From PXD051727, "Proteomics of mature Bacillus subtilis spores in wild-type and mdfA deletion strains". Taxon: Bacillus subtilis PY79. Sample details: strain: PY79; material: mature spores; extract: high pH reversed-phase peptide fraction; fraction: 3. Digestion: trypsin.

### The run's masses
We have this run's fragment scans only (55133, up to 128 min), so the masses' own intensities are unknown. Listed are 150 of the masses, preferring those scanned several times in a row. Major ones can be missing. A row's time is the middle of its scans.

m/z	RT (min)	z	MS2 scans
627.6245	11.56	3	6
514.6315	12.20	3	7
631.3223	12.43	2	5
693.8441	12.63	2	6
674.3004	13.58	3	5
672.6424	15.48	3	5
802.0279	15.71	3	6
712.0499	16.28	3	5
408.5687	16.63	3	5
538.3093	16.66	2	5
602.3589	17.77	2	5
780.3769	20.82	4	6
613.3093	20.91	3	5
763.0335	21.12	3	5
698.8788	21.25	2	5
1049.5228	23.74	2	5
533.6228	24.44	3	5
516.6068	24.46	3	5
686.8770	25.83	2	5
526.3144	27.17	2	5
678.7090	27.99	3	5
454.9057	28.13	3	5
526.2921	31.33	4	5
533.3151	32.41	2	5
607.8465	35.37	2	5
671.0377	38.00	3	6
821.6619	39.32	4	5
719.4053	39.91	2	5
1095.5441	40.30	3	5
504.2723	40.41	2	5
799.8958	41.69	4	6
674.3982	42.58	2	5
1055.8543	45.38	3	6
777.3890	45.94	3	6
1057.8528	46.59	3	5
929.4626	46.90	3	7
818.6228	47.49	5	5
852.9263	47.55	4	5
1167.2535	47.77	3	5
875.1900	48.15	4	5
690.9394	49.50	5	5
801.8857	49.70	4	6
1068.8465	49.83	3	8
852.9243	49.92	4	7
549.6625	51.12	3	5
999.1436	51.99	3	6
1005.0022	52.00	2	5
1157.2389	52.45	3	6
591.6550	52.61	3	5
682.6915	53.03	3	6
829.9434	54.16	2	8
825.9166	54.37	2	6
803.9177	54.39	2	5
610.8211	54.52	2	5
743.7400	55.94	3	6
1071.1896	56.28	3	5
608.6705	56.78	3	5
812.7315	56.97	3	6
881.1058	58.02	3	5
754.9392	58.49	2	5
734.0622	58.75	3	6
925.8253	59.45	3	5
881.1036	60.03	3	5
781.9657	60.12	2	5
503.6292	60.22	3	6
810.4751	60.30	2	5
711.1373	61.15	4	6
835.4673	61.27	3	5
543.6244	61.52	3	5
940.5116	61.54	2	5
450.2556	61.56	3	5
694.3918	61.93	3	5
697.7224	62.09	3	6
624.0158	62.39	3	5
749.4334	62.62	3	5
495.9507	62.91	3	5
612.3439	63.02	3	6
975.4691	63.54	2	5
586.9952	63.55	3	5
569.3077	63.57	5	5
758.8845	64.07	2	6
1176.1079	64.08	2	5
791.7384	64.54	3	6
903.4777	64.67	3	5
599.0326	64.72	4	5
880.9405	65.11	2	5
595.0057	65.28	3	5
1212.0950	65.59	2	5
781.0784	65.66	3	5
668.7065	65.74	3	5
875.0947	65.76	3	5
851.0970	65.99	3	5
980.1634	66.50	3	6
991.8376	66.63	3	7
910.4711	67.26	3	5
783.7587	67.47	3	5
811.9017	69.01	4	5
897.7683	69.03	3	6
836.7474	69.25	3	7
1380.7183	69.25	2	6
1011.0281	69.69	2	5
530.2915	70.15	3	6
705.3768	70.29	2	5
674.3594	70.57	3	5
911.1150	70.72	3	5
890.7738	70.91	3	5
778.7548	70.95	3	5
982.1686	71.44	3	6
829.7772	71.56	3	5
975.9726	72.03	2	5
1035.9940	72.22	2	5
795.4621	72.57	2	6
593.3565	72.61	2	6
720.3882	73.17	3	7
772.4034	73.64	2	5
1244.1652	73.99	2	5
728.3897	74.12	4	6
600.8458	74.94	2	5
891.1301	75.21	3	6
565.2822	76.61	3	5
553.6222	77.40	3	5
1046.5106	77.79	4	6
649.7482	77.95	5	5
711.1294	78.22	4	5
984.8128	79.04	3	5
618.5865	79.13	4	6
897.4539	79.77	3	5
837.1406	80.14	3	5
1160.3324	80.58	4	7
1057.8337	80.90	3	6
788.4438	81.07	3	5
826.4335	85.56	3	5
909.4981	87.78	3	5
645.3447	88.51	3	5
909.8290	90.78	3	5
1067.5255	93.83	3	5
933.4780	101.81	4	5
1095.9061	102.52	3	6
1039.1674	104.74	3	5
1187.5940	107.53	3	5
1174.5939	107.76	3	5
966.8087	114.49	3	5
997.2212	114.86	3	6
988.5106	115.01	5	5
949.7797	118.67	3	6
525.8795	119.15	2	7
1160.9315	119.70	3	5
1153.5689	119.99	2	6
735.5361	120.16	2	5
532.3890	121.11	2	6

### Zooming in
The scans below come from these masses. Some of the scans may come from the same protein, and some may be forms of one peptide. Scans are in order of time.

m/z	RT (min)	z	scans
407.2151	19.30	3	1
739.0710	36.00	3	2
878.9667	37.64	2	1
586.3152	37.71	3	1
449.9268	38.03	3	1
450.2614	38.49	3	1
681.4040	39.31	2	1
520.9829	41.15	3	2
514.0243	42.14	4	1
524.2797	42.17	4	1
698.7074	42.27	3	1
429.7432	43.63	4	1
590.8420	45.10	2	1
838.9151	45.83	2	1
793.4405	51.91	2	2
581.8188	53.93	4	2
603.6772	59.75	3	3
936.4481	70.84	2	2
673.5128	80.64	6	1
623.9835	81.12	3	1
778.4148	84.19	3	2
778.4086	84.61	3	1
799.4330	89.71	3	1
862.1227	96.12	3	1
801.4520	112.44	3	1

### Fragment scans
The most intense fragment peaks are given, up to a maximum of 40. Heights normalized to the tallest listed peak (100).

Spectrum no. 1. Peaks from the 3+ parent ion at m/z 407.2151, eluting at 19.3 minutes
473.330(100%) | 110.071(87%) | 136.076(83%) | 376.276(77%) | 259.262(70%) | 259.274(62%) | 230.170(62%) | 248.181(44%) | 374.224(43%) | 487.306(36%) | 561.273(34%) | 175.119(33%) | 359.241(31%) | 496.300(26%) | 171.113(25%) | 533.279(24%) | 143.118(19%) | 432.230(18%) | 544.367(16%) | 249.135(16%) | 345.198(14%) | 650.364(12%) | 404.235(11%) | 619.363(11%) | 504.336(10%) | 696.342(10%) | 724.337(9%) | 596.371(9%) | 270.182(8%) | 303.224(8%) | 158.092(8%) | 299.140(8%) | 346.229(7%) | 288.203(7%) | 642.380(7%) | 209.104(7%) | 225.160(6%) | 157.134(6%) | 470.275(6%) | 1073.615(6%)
Peptide call: (+229.16)-N(+0.98)SEYHALR, 99%
Ion assignments:
110.071,immonium H
136.076,immonium Y
230.170,whole tag
561.273,b(3)
175.119,y(1)
359.241,y(3)
496.300,y(4)
533.279,a(3)
432.230,b(2)
345.198,b(1)
404.235,a(2)
696.342,a(4)
724.337,b(4)
158.092,y(1)-NH3
288.203,y(2)

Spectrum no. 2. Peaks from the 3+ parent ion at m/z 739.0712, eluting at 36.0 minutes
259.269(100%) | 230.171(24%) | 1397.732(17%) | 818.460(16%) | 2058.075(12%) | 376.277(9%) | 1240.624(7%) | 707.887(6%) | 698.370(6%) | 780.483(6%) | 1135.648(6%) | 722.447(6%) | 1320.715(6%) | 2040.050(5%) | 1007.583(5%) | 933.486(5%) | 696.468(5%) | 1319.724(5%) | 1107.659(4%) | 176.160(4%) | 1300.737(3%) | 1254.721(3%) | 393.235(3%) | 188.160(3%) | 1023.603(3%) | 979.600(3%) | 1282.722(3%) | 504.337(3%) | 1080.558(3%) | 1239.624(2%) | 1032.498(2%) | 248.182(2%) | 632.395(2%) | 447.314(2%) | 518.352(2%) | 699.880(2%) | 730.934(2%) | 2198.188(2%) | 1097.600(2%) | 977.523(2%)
Peptide call: (+229.16)-YQK(+229.16)EQFDGEQQK(+229.16), 99%
Ion assignments:
230.171,whole tag
818.460,y(5)
376.277,y(1)
1135.648,b(5)
933.486,y(6)
1107.659,a(5)
1254.721,a(6)
393.235,b(1)
1282.722,b(6)
504.337,y(2)
1080.558,y(7)
632.395,y(3)

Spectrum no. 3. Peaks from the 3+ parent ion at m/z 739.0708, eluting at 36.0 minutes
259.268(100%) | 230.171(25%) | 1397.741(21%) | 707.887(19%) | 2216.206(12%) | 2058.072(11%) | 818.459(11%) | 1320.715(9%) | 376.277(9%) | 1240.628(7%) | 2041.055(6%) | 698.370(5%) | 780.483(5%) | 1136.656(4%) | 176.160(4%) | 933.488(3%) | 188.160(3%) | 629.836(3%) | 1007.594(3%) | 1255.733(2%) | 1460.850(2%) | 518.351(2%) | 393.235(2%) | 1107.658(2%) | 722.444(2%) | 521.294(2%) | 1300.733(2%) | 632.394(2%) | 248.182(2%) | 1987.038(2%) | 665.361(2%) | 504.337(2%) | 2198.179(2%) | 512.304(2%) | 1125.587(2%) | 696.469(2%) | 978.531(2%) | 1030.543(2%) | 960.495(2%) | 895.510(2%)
Same precursor as scan 2 and at about the same time. Shared peaks include scan 2's b(1), y(1), y(2), y(3), y(5) and y(6).
Peptide call: (+229.16)-YQK(+229.16)EQFDGEQQK(+229.16), 99%
Ion assignments:
230.171,whole tag
1397.741,b(7)
818.459,y(5)
376.277,y(1)
933.488,y(6)
1007.594,b(4)
393.235,b(1)
521.294,b(2)
632.394,y(3)
504.337,y(2)

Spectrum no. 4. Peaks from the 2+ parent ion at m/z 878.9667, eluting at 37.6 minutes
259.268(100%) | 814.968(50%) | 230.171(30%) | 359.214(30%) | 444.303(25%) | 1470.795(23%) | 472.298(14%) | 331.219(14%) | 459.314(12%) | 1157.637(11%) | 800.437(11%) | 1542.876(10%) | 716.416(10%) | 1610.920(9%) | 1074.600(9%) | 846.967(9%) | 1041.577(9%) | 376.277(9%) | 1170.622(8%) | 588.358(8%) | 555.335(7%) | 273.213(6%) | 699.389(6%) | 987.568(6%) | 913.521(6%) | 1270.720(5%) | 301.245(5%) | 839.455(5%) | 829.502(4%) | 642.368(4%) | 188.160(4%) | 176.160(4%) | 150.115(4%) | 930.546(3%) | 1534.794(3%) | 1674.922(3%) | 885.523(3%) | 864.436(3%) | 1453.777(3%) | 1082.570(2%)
Peptide call: (+229.16)-EIM(+15.99)SGTIQEM(+15.99)K(+229.16), 90%
Ion assignments:
230.171,whole tag
359.214,b(1)
444.303,a(2)
472.298,b(2)
331.219,a(1)
459.314,y(2)-CH4SO
800.437,b(6)-CH4SO
716.416,y(4)-CH4SO
1074.600,y(8)-CH4SO
846.967,parent-CH4SO^2+
1041.577,b(8)-CH4SO
376.277,y(1)
1170.622,b(9)-CH4SO
588.358,y(3)-CH4SO
555.335,b(3)-CH4SO
699.389,b(5)-CH4SO
987.568,y(7)-CH4SO
913.521,b(7)-CH4SO
829.502,y(5)-CH4SO
642.368,b(4)-CH4SO
930.546,y(6)-CH4SO
864.436,b(6)

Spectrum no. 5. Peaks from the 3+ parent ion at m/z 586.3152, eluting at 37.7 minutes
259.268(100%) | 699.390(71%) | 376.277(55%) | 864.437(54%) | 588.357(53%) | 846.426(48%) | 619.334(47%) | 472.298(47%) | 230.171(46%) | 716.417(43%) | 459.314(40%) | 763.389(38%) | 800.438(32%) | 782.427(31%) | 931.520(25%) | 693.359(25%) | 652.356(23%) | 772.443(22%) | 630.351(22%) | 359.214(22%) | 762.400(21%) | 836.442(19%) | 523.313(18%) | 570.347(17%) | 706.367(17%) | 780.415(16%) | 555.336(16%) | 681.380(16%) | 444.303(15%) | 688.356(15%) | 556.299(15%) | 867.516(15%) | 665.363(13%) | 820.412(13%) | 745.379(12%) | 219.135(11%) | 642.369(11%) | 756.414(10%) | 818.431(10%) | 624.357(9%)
Same neutral mass as scan 4, at another charge and at about the same time. Recurring here: scan 4's b(1), b(2), b(6) and y(1).
Peptide call: (+229.16)-EIM(+15.99)SGTIQEM(+15.99)K(+229.16), 99%
Ion assignments:
699.390,b(5)-CH4SO
376.277,y(1)
864.437,b(6)
588.357,y(3)-CH4SO
846.426,b(6)-H2O
619.334,b(3)
472.298,b(2)
230.171,whole tag
716.417,y(4)-CH4SO
459.314,y(2)-CH4SO
763.389,b(5)
800.438,b(6)-CH4SO
652.356,y(3)
359.214,b(1)
762.400,y(4)-H2O
836.442,a(6)
523.313,y(2)
706.367,b(4)
780.415,y(4)
555.336,b(3)-CH4SO
444.303,a(2)
688.356,b(4)-H2O
745.379,b(5)-H2O
642.369,b(4)-CH4SO

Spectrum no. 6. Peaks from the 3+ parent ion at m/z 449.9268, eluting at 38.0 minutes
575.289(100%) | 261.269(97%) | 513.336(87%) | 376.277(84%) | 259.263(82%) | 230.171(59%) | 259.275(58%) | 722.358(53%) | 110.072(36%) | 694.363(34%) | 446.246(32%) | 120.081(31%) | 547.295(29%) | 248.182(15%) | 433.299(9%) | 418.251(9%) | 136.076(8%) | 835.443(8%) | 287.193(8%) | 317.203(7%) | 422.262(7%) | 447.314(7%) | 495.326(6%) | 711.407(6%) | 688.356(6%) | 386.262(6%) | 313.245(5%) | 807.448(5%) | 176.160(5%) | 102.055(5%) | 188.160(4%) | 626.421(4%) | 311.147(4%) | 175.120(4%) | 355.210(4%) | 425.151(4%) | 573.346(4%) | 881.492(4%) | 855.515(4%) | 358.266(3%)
Peptide call: (+229.16)-SEEFIHK(+229.16), 99%
Ion assignments:
575.289,b(3)
513.336,y(2)
376.277,y(1)
230.171,whole tag
722.358,b(4)
110.072,immonium H
694.363,a(4)
446.246,b(2)
120.081,immonium F
547.295,a(3)
418.251,a(2)
835.443,b(5)
317.203,b(1)
495.326,y(2)-H2O
807.448,a(5)
102.055,immonium E
626.421,y(3)
358.266,y(1)-H2O

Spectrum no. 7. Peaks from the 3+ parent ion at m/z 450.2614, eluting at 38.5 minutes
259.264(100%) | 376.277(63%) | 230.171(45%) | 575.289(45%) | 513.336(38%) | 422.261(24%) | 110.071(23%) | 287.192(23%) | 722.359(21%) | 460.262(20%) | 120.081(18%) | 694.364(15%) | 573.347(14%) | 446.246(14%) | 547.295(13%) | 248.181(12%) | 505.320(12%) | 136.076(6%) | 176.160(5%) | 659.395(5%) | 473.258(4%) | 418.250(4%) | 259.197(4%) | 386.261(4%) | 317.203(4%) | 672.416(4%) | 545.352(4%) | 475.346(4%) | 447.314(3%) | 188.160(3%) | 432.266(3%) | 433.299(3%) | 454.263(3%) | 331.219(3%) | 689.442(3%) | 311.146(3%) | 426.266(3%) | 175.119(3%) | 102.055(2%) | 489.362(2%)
Peptide call: (+229.16)-SEEFIHK(+229.16) via the M+1 peak, 99%
Ion assignments:
376.277,y(1)
230.171,whole tag
575.289,b(3)
513.336,y(2)
110.071,immonium H
722.359,b(4)
120.081,immonium F
694.364,a(4)
446.246,b(2)
547.295,a(3)
418.250,a(2)
317.203,b(1)
102.055,immonium E

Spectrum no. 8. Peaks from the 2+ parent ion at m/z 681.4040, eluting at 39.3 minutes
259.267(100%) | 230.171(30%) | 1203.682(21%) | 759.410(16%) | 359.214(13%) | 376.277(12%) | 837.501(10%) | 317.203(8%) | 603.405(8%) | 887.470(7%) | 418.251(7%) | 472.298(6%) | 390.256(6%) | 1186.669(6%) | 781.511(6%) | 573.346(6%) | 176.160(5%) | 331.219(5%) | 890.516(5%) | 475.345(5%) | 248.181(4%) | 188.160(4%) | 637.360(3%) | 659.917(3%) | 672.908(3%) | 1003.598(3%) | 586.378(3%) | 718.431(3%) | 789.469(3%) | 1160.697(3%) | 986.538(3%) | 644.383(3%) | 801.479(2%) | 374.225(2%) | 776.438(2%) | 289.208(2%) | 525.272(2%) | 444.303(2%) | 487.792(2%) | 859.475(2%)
Peptide call: (+229.16)-ELTADQVK(+229.16), 99%
Ion assignments:
230.171,whole tag
759.410,b(5)
359.214,b(1)
376.277,y(1)
603.405,y(3)
887.470,b(6)
472.298,b(2)
573.346,b(3)
331.219,a(1)
890.516,y(6)
475.345,y(2)
1003.598,y(7)
586.378,y(3)-NH3
718.431,y(4)
789.469,y(5)
986.538,b(7)
644.383,b(4)
444.303,a(2)
859.475,a(6)

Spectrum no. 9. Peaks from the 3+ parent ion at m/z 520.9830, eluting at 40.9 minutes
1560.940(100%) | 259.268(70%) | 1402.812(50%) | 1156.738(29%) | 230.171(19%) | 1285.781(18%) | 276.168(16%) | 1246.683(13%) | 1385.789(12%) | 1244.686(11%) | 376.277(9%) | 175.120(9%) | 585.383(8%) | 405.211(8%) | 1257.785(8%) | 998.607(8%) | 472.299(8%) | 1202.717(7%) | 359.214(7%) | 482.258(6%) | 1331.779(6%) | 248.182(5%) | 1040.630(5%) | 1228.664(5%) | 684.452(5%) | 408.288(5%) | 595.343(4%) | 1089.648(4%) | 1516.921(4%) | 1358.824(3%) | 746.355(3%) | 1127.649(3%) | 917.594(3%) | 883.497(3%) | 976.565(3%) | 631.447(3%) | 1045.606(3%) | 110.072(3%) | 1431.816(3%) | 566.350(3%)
Peptide call: (+229.16)-EILVK(+229.16)DETR, 99%
Ion assignments:
1560.940,parent
1156.738,b(6)
230.171,whole tag
1285.781,b(7)
276.168,y(2)
175.120,y(1)
585.383,b(3)
405.211,y(3)
1257.785,a(7)
472.299,b(2)
359.214,b(1)
684.452,b(4)
1089.648,y(7)
976.565,y(6)

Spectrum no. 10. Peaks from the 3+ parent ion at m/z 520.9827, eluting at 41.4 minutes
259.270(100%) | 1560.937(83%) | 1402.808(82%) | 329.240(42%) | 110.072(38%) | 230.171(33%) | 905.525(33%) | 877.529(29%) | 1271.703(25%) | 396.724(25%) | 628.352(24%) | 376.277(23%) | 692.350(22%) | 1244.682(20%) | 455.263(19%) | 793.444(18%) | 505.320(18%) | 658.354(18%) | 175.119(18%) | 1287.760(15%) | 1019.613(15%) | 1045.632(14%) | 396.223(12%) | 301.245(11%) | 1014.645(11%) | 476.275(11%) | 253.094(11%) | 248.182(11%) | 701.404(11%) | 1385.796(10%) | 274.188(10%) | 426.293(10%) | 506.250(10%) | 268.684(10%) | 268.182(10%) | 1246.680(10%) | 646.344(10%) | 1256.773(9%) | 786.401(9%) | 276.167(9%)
Peptide call: (+229.16)-EILVK(+229.16)DETR, 60%
Ion assignments:
1560.937,parent
230.171,whole tag
175.119,y(1)
276.167,y(2)

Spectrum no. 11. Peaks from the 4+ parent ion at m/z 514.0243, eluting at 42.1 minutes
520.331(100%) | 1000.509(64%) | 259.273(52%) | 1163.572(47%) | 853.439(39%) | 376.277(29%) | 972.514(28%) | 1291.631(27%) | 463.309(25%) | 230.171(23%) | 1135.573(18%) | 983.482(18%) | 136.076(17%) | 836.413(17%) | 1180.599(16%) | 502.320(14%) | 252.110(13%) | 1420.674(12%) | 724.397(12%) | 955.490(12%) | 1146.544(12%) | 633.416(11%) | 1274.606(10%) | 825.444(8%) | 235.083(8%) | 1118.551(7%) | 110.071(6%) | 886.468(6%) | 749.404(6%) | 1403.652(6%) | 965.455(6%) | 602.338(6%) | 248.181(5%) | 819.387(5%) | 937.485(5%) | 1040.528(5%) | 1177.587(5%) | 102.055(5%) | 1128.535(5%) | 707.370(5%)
Peptide call: NHDK(+229.16)EFYQEIGSK(+229.16), 99%
Ion assignments:
520.331,y(3)
1000.509,b(6)
1163.572,b(7)
853.439,b(5)
376.277,y(1)
972.514,a(6)
1291.631,b(8)
463.309,y(2)
230.171,whole tag
1135.573,a(7)
983.482,b(6)-NH3
136.076,immonium Y
836.413,b(5)-NH3
502.320,y(3)-H2O
252.110,b(2)
1420.674,b(9)
724.397,b(4)
1146.544,b(7)-NH3
633.416,y(4)
1274.606,b(8)-NH3
825.444,a(5)
235.083,b(2)-NH3
110.071,immonium H
749.404,int(DK(+229.16)EF)
1403.652,b(9)-NH3
602.338,int(DK(+229.16)E)
102.055,immonium E
707.370,b(4)-NH3

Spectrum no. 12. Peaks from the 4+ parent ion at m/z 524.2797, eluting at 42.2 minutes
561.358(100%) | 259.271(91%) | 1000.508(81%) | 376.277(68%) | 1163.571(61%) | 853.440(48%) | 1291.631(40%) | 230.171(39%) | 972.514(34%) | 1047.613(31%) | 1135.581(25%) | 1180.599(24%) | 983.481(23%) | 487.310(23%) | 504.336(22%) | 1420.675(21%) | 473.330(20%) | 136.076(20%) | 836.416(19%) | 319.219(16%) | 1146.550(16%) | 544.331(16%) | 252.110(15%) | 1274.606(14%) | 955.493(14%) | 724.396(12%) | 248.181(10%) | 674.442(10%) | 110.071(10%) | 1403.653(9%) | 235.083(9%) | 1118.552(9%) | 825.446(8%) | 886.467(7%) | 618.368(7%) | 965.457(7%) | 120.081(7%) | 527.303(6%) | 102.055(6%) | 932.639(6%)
Peptide call: NHDK(+229.16)EFYQEIGQK(+229.16), 99%
Ion assignments:
561.358,y(3)
1000.508,b(6)
376.277,y(1)
1163.571,b(7)
853.440,b(5)
1291.631,b(8)
230.171,whole tag
972.514,a(6)
1135.581,a(7)
983.481,b(6)-NH3
487.310,y(2)-NH3
504.336,y(2)
1420.675,b(9)
136.076,immonium Y
836.416,b(5)-NH3
1146.550,b(7)-NH3
544.331,y(3)-NH3
252.110,b(2)
1274.606,b(8)-NH3
724.396,b(4)
674.442,y(4)
110.071,immonium H
1403.653,b(9)-NH3
235.083,b(2)-NH3
825.446,a(5)
120.081,immonium F
102.055,immonium E

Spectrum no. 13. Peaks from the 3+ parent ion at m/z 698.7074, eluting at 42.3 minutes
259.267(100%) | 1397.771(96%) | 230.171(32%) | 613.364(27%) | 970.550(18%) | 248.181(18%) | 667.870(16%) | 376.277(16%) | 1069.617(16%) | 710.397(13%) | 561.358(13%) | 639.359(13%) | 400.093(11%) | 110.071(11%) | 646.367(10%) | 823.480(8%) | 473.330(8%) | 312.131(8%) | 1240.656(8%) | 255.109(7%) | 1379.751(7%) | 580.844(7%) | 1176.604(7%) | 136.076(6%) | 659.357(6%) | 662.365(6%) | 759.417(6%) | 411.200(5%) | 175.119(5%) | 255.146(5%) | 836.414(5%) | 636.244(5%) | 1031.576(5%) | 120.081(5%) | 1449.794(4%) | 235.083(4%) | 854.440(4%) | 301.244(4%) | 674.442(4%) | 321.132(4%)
Same neutral mass as scan 12, in a different charge state and at about the same time. Shared peaks include that scan's y(1), y(3) and y(4).
Peptide call: NHDK(+229.16)EFYQEIGQK(+229.16), 80%
Ion assignments:
230.171,whole tag
376.277,y(1)
561.358,y(3)
110.071,immonium H
136.076,immonium Y
836.414,b(5)-NH3
120.081,immonium F
235.083,b(2)-NH3
674.442,y(4)

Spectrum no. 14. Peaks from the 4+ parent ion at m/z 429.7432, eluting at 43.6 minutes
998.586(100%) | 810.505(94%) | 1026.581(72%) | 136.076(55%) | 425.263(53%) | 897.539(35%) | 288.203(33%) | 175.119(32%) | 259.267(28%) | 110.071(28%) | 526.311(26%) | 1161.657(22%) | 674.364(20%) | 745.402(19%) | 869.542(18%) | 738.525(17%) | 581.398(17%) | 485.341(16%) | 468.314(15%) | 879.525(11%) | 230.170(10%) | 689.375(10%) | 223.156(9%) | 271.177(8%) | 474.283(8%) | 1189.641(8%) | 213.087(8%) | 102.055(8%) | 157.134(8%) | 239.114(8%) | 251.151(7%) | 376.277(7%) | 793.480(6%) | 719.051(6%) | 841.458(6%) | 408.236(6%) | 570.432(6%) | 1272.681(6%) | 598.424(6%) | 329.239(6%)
Peptide call: (+229.16)-VRIPDSEYTHIR via the M+1 peak, 99%
Ion assignments:
998.586,a(7)
810.505,b(5)
1026.581,b(7)
136.076,immonium Y
425.263,y(3)
897.539,b(6)
288.203,y(2)
175.119,y(1)
110.071,immonium H
526.311,y(4)
1161.657,a(8)
869.542,a(6)
581.398,b(3)-NH3
485.341,b(2)
468.314,b(2)-NH3
879.525,b(6)-H2O
230.170,whole tag
689.375,y(5)
223.156,int(HI-CO)
271.177,y(2)-NH3
1189.641,b(8)
213.087,int(PD)
102.055,immonium E
239.114,int(TH)
251.151,int(HI)
793.480,b(5)-NH3
408.236,y(3)-NH3
570.432,a(3)
1272.681,b(9)-H2O
598.424,b(3)
329.239,b(1)

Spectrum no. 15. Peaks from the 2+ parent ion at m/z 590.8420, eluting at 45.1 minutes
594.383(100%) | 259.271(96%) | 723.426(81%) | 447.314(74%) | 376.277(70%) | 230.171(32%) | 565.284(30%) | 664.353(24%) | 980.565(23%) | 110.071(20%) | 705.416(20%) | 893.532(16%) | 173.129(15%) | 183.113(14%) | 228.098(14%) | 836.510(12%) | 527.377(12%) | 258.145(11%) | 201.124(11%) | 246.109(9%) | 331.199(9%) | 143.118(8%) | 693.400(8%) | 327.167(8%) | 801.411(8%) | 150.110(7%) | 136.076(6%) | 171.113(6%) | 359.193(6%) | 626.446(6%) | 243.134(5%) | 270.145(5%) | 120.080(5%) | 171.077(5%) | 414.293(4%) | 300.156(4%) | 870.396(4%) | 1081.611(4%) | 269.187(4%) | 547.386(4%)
Peptide call: VTSGLEFAK(+229.16), 99%
Ion assignments:
594.383,y(3)
723.426,y(4)
447.314,y(2)
376.277,y(1)
230.171,whole tag
980.565,y(7)
705.416,y(4)-H2O
893.532,y(6)
173.129,a(2)
183.113,b(2)-H2O
228.098,int(TSG-H2O)
836.510,y(5)
258.145,int(SGL)
201.124,b(2)
246.109,int(TSG)
143.118,int(GL-CO)
327.167,b(4)-H2O
171.113,int(GL)
359.193,int(TSGL)
243.134,int(LE)
270.145,b(3)-H2O
120.080,immonium F
300.156,int(GLE)
1081.611,y(8)

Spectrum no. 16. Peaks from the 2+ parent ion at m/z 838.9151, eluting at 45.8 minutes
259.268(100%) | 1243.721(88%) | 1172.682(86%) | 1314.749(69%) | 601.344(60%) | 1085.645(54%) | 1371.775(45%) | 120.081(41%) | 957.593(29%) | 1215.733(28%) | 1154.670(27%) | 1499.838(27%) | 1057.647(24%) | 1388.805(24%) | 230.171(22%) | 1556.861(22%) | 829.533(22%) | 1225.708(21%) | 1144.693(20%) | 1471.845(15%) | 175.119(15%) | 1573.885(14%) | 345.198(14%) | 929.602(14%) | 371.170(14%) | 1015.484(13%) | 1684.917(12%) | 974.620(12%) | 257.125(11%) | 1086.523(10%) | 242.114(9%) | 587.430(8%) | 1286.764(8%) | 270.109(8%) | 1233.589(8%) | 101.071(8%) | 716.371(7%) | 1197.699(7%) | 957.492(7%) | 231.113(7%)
Peptide call: (+229.16)-DVPDGAFVGGNPM(+15.99)R, 60%
Ion assignments:
120.081,immonium F
230.171,whole tag
175.119,y(1)
345.198,b(1)
1233.589,y(12)
957.492,y(10)-CH4SO

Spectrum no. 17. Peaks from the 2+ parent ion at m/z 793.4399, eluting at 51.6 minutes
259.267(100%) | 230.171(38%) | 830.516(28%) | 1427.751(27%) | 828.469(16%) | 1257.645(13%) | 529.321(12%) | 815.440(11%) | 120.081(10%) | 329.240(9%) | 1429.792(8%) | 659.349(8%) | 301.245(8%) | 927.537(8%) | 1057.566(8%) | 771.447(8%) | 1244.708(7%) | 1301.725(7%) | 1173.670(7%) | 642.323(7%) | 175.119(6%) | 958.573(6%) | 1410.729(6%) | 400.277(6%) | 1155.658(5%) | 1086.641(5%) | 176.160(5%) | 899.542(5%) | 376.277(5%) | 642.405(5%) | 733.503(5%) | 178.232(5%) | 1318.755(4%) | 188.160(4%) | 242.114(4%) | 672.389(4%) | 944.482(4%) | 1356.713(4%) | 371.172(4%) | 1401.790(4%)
Peptide call: (+229.16)-VAELEGVPGASATR, 99%
Ion assignments:
230.171,whole tag
828.469,b(6)
1257.645,y(13)
529.321,b(3)
815.440,y(9)
329.240,b(1)
659.349,y(7)
301.245,a(1)
927.537,b(7)
1057.566,y(11)
771.447,b(5)
642.323,y(7)-NH3
175.119,y(1)
400.277,b(2)
899.542,a(7)
642.405,b(4)
944.482,y(10)

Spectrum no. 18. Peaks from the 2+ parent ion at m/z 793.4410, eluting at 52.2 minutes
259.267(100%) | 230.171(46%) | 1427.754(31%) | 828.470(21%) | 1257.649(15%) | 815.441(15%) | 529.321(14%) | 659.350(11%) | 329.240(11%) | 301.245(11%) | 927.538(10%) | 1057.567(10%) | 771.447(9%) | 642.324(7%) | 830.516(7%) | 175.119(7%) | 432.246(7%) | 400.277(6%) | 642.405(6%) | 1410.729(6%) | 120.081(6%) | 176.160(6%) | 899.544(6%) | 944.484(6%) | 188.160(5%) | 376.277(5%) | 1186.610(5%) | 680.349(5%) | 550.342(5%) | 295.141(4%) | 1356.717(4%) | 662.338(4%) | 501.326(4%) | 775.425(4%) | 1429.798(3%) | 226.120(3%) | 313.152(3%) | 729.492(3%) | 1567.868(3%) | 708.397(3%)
The same precursor as scan 17. Recurring here: scan 17's b(6), b(7), y(1), y(7), y(9), y(10), y(11) and y(13).
Peptide call: (+229.16)-VAELEGVPGASATR, 99%
Ion assignments:
230.171,whole tag
828.470,b(6)
1257.649,y(13)
815.441,y(9)
529.321,b(3)
659.350,y(7)
329.240,b(1)
301.245,a(1)
927.538,b(7)
1057.567,y(11)
771.447,b(5)
642.324,y(7)-NH3
175.119,y(1)
400.277,b(2)
642.405,b(4)
899.544,a(7)
944.484,y(10)
1186.610,y(12)
501.326,a(3)
226.120,int(PGA)
313.152,int(PGAS)

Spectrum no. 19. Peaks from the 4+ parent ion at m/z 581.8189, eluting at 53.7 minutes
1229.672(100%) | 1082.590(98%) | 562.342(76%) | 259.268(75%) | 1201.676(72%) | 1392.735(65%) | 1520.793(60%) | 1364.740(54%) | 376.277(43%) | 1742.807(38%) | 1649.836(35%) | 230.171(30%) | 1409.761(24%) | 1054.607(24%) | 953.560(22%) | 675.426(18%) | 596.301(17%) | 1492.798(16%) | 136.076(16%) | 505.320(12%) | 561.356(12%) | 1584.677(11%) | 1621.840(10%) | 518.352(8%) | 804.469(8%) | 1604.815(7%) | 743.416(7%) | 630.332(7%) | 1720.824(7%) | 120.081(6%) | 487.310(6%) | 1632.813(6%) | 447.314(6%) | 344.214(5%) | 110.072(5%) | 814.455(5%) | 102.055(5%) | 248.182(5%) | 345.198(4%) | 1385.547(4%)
Peptide call: (+229.16)-NHDK(+229.16)EFYQEIGEK(+229.16), 99%
Ion assignments:
1229.672,b(6)
562.342,y(3)
1201.676,a(6)
1392.735,b(7)
1520.793,b(8)
1364.740,a(7)
376.277,y(1)
1649.836,b(9)
230.171,whole tag
953.560,b(4)
675.426,y(4)
596.301,b(3)
1492.798,a(8)
136.076,immonium Y
505.320,y(2)
1621.840,a(9)
804.469,y(5)
120.081,immonium F
487.310,y(2)-H2O
1632.813,b(9)-NH3
344.214,b(1)
110.072,immonium H
102.055,immonium E

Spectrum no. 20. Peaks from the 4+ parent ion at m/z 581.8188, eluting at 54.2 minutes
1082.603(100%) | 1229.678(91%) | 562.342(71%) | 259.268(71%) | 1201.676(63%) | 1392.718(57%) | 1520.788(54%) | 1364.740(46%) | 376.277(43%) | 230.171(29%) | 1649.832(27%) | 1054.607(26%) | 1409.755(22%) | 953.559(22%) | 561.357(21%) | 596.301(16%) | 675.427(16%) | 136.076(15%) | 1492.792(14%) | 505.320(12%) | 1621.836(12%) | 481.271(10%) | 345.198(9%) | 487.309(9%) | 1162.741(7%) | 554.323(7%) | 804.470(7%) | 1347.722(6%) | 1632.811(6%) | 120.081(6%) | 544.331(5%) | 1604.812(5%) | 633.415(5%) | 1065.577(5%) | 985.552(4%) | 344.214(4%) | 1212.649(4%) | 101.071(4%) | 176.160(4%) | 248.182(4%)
The same precursor as scan 19. The peaks in common include that scan's b(6), b(8), b(9), y(1), y(2), y(3), y(4) and y(5).
Peptide call: (+229.16)-NHDK(+229.16)EFYQEIGEK(+229.16), 99%
Ion assignments:
1082.603,b(5)
1229.678,b(6)
562.342,y(3)
1201.676,a(6)
1520.788,b(8)
376.277,y(1)
230.171,whole tag
1649.832,b(9)
1054.607,a(5)
953.559,b(4)
596.301,b(3)
675.427,y(4)
136.076,immonium Y
1492.792,a(8)
505.320,y(2)
1621.836,a(9)
481.271,b(2)
487.309,y(2)-H2O
804.470,y(5)
1632.811,b(9)-NH3
120.081,immonium F
544.331,y(3)-H2O
1065.577,b(5)-NH3
344.214,b(1)
1212.649,b(6)-NH3
101.071,immonium Q

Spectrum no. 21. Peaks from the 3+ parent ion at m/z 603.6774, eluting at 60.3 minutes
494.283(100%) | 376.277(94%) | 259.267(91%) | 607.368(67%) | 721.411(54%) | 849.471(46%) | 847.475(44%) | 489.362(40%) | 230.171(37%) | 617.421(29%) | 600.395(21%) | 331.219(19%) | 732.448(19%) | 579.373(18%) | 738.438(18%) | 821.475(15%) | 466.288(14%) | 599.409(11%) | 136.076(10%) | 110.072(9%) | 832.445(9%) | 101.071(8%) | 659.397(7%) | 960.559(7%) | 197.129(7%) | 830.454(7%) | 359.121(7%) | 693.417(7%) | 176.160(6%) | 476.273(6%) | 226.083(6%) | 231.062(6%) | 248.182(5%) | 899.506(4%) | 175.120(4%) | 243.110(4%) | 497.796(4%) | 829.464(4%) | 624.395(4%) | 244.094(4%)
Peptide call: none found

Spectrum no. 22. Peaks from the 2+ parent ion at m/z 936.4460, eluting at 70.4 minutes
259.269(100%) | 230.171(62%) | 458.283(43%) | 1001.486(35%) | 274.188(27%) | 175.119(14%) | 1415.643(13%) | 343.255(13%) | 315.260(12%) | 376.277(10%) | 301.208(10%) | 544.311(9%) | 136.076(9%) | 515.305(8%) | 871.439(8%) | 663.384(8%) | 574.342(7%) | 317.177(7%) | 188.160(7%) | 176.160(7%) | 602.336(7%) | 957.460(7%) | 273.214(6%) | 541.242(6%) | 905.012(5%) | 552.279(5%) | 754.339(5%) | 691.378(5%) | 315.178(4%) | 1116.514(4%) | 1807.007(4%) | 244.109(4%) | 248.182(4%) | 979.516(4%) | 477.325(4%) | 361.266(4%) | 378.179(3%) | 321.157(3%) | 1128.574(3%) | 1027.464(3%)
Peptide call: (+229.16)-AWGFPSQDSDYDVR, 99%
Ion assignments:
230.171,whole tag
274.188,y(2)
175.119,y(1)
301.208,b(1)
544.311,b(3)
136.076,immonium Y
663.384,a(4)
273.214,a(1)
552.279,y(4)
754.339,y(6)
691.378,b(4)

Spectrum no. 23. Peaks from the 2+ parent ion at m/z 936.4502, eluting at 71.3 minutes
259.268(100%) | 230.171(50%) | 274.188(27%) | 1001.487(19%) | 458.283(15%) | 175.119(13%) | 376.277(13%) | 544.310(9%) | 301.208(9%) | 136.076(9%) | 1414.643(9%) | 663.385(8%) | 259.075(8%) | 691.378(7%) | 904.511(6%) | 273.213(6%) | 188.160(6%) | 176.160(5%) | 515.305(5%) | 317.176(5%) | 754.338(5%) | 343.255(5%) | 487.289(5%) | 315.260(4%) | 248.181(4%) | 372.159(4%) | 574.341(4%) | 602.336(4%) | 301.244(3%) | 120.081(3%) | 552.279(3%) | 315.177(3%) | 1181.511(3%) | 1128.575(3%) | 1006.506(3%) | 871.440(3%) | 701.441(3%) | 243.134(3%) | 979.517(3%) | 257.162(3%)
Same precursor as scan 22. Shared peaks include scan 22's b(1), b(3), b(4), y(1), y(2), y(4) and y(6).
Peptide call: (+229.16)-AWGFPSQDSDYDVR, 90%
Ion assignments:
230.171,whole tag
274.188,y(2)
175.119,y(1)
544.310,b(3)
301.208,b(1)
136.076,immonium Y
663.385,a(4)
691.378,b(4)
273.213,a(1)
754.338,y(6)
487.289,b(2)
120.081,immonium F
552.279,y(4)
1181.511,y(10)
257.162,y(2)-NH3

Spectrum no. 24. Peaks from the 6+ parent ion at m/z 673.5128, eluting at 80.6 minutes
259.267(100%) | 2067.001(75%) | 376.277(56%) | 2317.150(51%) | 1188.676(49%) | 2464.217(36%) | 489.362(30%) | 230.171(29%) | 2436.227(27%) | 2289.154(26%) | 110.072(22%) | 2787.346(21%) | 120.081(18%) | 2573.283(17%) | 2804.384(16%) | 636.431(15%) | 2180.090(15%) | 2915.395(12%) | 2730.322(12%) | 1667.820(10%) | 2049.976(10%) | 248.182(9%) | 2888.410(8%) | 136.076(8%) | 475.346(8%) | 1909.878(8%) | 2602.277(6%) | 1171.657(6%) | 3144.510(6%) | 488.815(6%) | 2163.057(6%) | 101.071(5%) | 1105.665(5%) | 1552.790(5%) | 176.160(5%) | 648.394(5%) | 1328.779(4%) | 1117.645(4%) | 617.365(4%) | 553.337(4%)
Peptide call: (+229.16)-TAFVYREPTEEDRAGDLHFHEGQIDQQFLK(+229.16) via the M+1 peak, 85%
Ion assignments:
2067.001,b(16)
376.277,y(1)
2317.150,b(18)
2464.217,b(19)
489.362,y(2)
230.171,whole tag
2436.227,a(19)
2289.154,a(18)
110.072,immonium H
2787.346,b(22)
120.081,immonium F
636.431,y(3)
2180.090,b(17)
2915.395,b(23)
2730.322,b(21)
1667.820,b(12)
2049.976,b(16)-NH3
136.076,immonium Y
2163.057,b(17)-NH3
101.071,immonium Q
1552.790,b(11)
648.394,b(4)

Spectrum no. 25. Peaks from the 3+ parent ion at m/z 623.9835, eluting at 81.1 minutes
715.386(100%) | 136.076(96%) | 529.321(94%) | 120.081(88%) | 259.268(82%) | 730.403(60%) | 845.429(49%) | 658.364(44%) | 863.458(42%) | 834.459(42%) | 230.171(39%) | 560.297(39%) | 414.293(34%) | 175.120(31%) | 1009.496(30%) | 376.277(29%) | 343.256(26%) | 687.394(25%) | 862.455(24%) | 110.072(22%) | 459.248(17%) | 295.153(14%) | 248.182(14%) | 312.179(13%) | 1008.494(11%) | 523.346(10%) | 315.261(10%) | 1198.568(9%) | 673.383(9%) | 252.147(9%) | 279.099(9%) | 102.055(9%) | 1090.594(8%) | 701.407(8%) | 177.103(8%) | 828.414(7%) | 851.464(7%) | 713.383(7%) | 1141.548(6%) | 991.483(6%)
Peptide call: (+229.16)-LAN(+0.98)EGFYDGLTFHR, 99%
Ion assignments:
715.386,b(5)
136.076,immonium Y
529.321,b(3)
120.081,immonium F
730.403,y(6)
845.429,y(7)
658.364,b(4)
834.459,a(6)
230.171,whole tag
560.297,y(4)
414.293,b(2)
175.120,y(1)
343.256,b(1)
687.394,a(5)
862.455,b(6)
110.072,immonium H
459.248,y(3)
295.153,y(2)-NH3
312.179,y(2)
1008.494,y(8)
315.261,a(1)
673.383,y(5)
279.099,int(YD)
102.055,immonium E
713.383,y(6)-NH3

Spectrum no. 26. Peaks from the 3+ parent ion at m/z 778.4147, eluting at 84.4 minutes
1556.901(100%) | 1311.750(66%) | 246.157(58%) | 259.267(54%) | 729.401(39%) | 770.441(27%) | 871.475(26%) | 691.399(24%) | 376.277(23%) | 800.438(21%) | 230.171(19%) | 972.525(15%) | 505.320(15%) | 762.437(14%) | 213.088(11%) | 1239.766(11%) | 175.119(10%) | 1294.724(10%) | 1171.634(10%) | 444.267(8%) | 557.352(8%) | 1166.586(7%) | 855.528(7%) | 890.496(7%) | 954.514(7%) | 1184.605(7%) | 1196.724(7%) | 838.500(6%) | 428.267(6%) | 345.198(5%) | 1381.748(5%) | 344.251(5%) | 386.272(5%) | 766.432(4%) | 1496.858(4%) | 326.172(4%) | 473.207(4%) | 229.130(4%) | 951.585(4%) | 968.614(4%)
Peptide call: (+229.16)-DVLGDAATPEIMQAWEK(+229.16) via the M+1 peak, 99%
Ion assignments:
729.401,b(5)
871.475,b(7)
691.399,y(3)
376.277,y(1)
800.438,b(6)
230.171,whole tag
972.525,b(8)
505.320,y(2)
762.437,y(4)
444.267,b(2)
557.352,b(3)
890.496,y(5)
954.514,b(8)-H2O
345.198,b(1)

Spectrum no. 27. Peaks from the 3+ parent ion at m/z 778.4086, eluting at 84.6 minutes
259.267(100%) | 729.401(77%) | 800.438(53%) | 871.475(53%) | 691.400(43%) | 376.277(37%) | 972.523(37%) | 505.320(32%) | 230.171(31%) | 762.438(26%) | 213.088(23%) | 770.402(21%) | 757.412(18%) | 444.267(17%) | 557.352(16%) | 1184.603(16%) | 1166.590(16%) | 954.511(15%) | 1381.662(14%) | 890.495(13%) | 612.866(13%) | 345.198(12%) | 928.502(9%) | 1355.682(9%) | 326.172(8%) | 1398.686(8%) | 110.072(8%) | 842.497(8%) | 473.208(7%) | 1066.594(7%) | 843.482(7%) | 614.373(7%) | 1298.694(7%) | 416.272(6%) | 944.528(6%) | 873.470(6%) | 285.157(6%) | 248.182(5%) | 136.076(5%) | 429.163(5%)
Peptide call: (+229.16)-DVLGDAATPEIMQAWEK(+229.16) via the M+1 peak, 85%
Ion assignments:
729.401,b(5)
800.438,b(6)
871.475,b(7)
691.400,y(3)
376.277,y(1)
972.523,b(8)
505.320,y(2)
230.171,whole tag
762.438,y(4)
444.267,b(2)
557.352,b(3)
954.511,b(8)-H2O
890.495,y(5)
345.198,b(1)
843.482,a(7)
614.373,b(4)
416.272,a(2)
944.528,a(8)
873.470,y(5)-NH3

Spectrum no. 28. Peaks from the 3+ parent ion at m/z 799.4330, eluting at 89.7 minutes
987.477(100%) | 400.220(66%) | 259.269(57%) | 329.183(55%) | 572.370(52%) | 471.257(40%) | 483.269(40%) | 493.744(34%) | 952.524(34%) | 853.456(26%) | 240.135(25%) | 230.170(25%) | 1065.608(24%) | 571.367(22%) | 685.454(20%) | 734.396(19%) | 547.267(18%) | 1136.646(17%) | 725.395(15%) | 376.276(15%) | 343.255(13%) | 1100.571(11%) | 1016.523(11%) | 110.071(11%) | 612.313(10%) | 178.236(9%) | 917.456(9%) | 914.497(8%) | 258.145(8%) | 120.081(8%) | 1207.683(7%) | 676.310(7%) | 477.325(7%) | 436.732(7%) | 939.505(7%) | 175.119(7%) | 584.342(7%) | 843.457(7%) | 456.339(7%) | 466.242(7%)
Peptide call: (+229.16)-FIEDHDLVFIDSGTTTK(+229.16), 90%
Ion assignments:
493.744,b(6)^2+
853.456,b(5)-H2O
230.170,whole tag
734.396,b(4)
376.276,y(1)
110.071,immonium H
120.081,immonium F
477.325,y(2)

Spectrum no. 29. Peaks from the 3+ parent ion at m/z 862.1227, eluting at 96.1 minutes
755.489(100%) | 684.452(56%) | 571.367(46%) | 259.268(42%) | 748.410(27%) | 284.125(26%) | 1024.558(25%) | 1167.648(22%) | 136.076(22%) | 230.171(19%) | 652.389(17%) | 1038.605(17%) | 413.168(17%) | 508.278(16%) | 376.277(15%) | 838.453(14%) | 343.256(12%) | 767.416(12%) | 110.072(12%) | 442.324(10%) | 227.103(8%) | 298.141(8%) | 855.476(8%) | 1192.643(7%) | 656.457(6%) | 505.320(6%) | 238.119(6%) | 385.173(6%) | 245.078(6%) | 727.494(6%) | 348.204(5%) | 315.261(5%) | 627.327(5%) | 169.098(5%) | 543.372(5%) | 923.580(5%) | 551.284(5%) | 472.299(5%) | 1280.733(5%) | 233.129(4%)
Peptide call: (+229.16)-IEFELYPEAAPGTVAN(+0.98)FEK(+229.16), 99%
Ion assignments:
748.410,b(4)
1024.558,b(6)
136.076,immonium Y
230.171,whole tag
652.389,y(3)
376.277,y(1)
838.453,y(5)
343.256,b(1)
767.416,y(4)
298.141,int(PEA)
1192.643,y(9)
505.320,y(2)
315.261,a(1)
472.299,b(2)

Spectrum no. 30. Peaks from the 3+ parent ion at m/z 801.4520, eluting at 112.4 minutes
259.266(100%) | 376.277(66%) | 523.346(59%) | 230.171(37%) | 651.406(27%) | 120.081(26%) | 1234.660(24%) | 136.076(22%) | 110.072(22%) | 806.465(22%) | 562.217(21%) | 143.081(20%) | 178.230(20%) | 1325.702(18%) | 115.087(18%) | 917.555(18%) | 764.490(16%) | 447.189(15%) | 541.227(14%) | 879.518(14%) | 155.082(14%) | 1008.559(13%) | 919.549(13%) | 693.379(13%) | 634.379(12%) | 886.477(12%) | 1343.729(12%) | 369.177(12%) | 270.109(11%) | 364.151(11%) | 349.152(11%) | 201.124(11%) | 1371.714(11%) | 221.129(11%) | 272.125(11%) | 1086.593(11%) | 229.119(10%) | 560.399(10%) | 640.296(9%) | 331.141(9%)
Peptide call: (+229.16)-TNTFLIEGEHLVEEALK(+229.16) via the M+1 peak, 99%
Ion assignments:
376.277,y(1)
230.171,whole tag
120.081,immonium F
1234.660,b(9)
110.072,immonium H
806.465,b(5)
917.555,y(6)
919.549,b(6)
693.379,b(4)
1343.729,a(10)
1371.714,b(10)
560.399,y(3)

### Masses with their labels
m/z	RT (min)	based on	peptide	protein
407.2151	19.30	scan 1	(+229.16)-N(+0.98)SEYHALR	hmp
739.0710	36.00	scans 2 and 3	(+229.16)-YQK(+229.16)EQFDGEQQK(+229.16)	yutC
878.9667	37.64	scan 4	(+229.16)-EIM(+15.99)SGTIQEM(+15.99)K(+229.16)	yutC
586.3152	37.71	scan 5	(+229.16)-EIM(+15.99)SGTIQEM(+15.99)K(+229.16)	yutC
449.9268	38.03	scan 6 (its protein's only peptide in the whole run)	(+229.16)-SEEFIHK(+229.16)	yyaB (rests on one peptide)
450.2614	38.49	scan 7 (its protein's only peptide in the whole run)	(+229.16)-SEEFIHK(+229.16) via the M+1 peak	yyaB (rests on one peptide)
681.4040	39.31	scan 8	(+229.16)-ELTADQVK(+229.16)	yutC
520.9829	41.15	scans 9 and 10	(+229.16)-EILVK(+229.16)DETR	rlmP
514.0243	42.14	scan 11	NHDK(+229.16)EFYQEIGSK(+229.16)	gsiB
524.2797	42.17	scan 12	NHDK(+229.16)EFYQEIGQK(+229.16)	gsiB
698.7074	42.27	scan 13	NHDK(+229.16)EFYQEIGQK(+229.16) (uncertain)	gsiB, if the peptide is right
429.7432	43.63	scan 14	(+229.16)-VRIPDSEYTHIR via the M+1 peak	hmp
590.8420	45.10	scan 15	VTSGLEFAK(+229.16)	ppiB
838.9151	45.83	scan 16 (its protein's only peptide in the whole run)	(+229.16)-DVPDGAFVGGNPM(+15.99)R (uncertain)	yvoF, if the peptide is right (rests on one peptide)
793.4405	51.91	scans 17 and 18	(+229.16)-VAELEGVPGASATR	rbsB
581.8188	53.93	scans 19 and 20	(+229.16)-NHDK(+229.16)EFYQEIGEK(+229.16)	gsiB
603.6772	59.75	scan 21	unknown	-
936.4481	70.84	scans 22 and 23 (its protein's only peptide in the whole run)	(+229.16)-AWGFPSQDSDYDVR	ycgL (rests on one peptide)
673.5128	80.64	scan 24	(+229.16)-TAFVYREPTEEDRAGDLHFHEGQIDQQFLK(+229.16) via the M+1 peak	hmp
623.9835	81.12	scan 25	(+229.16)-LAN(+0.98)EGFYDGLTFHR	ppiB
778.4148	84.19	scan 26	(+229.16)-DVLGDAATPEIMQAWEK(+229.16) via the M+1 peak	a variant or close relative of hmp
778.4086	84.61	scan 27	(+229.16)-DVLGDAATPEIMQAWEK(+229.16) via the M+1 peak	a variant or close relative of hmp
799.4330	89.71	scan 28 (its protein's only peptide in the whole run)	(+229.16)-FIEDHDLVFIDSGTTTK(+229.16)	iolR (rests on one peptide)
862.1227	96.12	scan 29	(+229.16)-IEFELYPEAAPGTVAN(+0.98)FEK(+229.16)	ppiB
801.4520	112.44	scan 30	(+229.16)-TNTFLIEGEHLVEEALK(+229.16) via the M+1 peak	rlmP

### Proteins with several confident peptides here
- Scans 1, 14, 24, 26 and 27: 4 peptides of Flavohemoprotein (hmp, P49852) or of its close relatives.
- Scans 2, 3, 4, 5 and 8: 3 peptides of Uncharacterized lipoprotein YutC (yutC, O32128). These scans cover residues 63-74, 121-128 and 168-178 of its 210 residues.
- Scans 9 and 30: 2 peptides of 23S rRNA (guanosine(2553)-2'-O)-methyltransferase RlmP (rlmP, P94538). These scans cover residues 27-43 and 50-58 of its 248 residues. Scan 10 may belong here too.
- Scans 11, 12, 19 and 20: 3 peptides of Glucose starvation-inducible protein B (gsiB, P26907). These scans cover residues 23-35, 43-55 and 103-115 of its 123 residues. Scan 13 may belong here too.
- Scans 15, 25 and 29: 3 peptides of Peptidyl-prolyl cis-trans isomerase B (ppiB, P35137). These scans cover residues 14-46 and 120-128 of its 143 residues.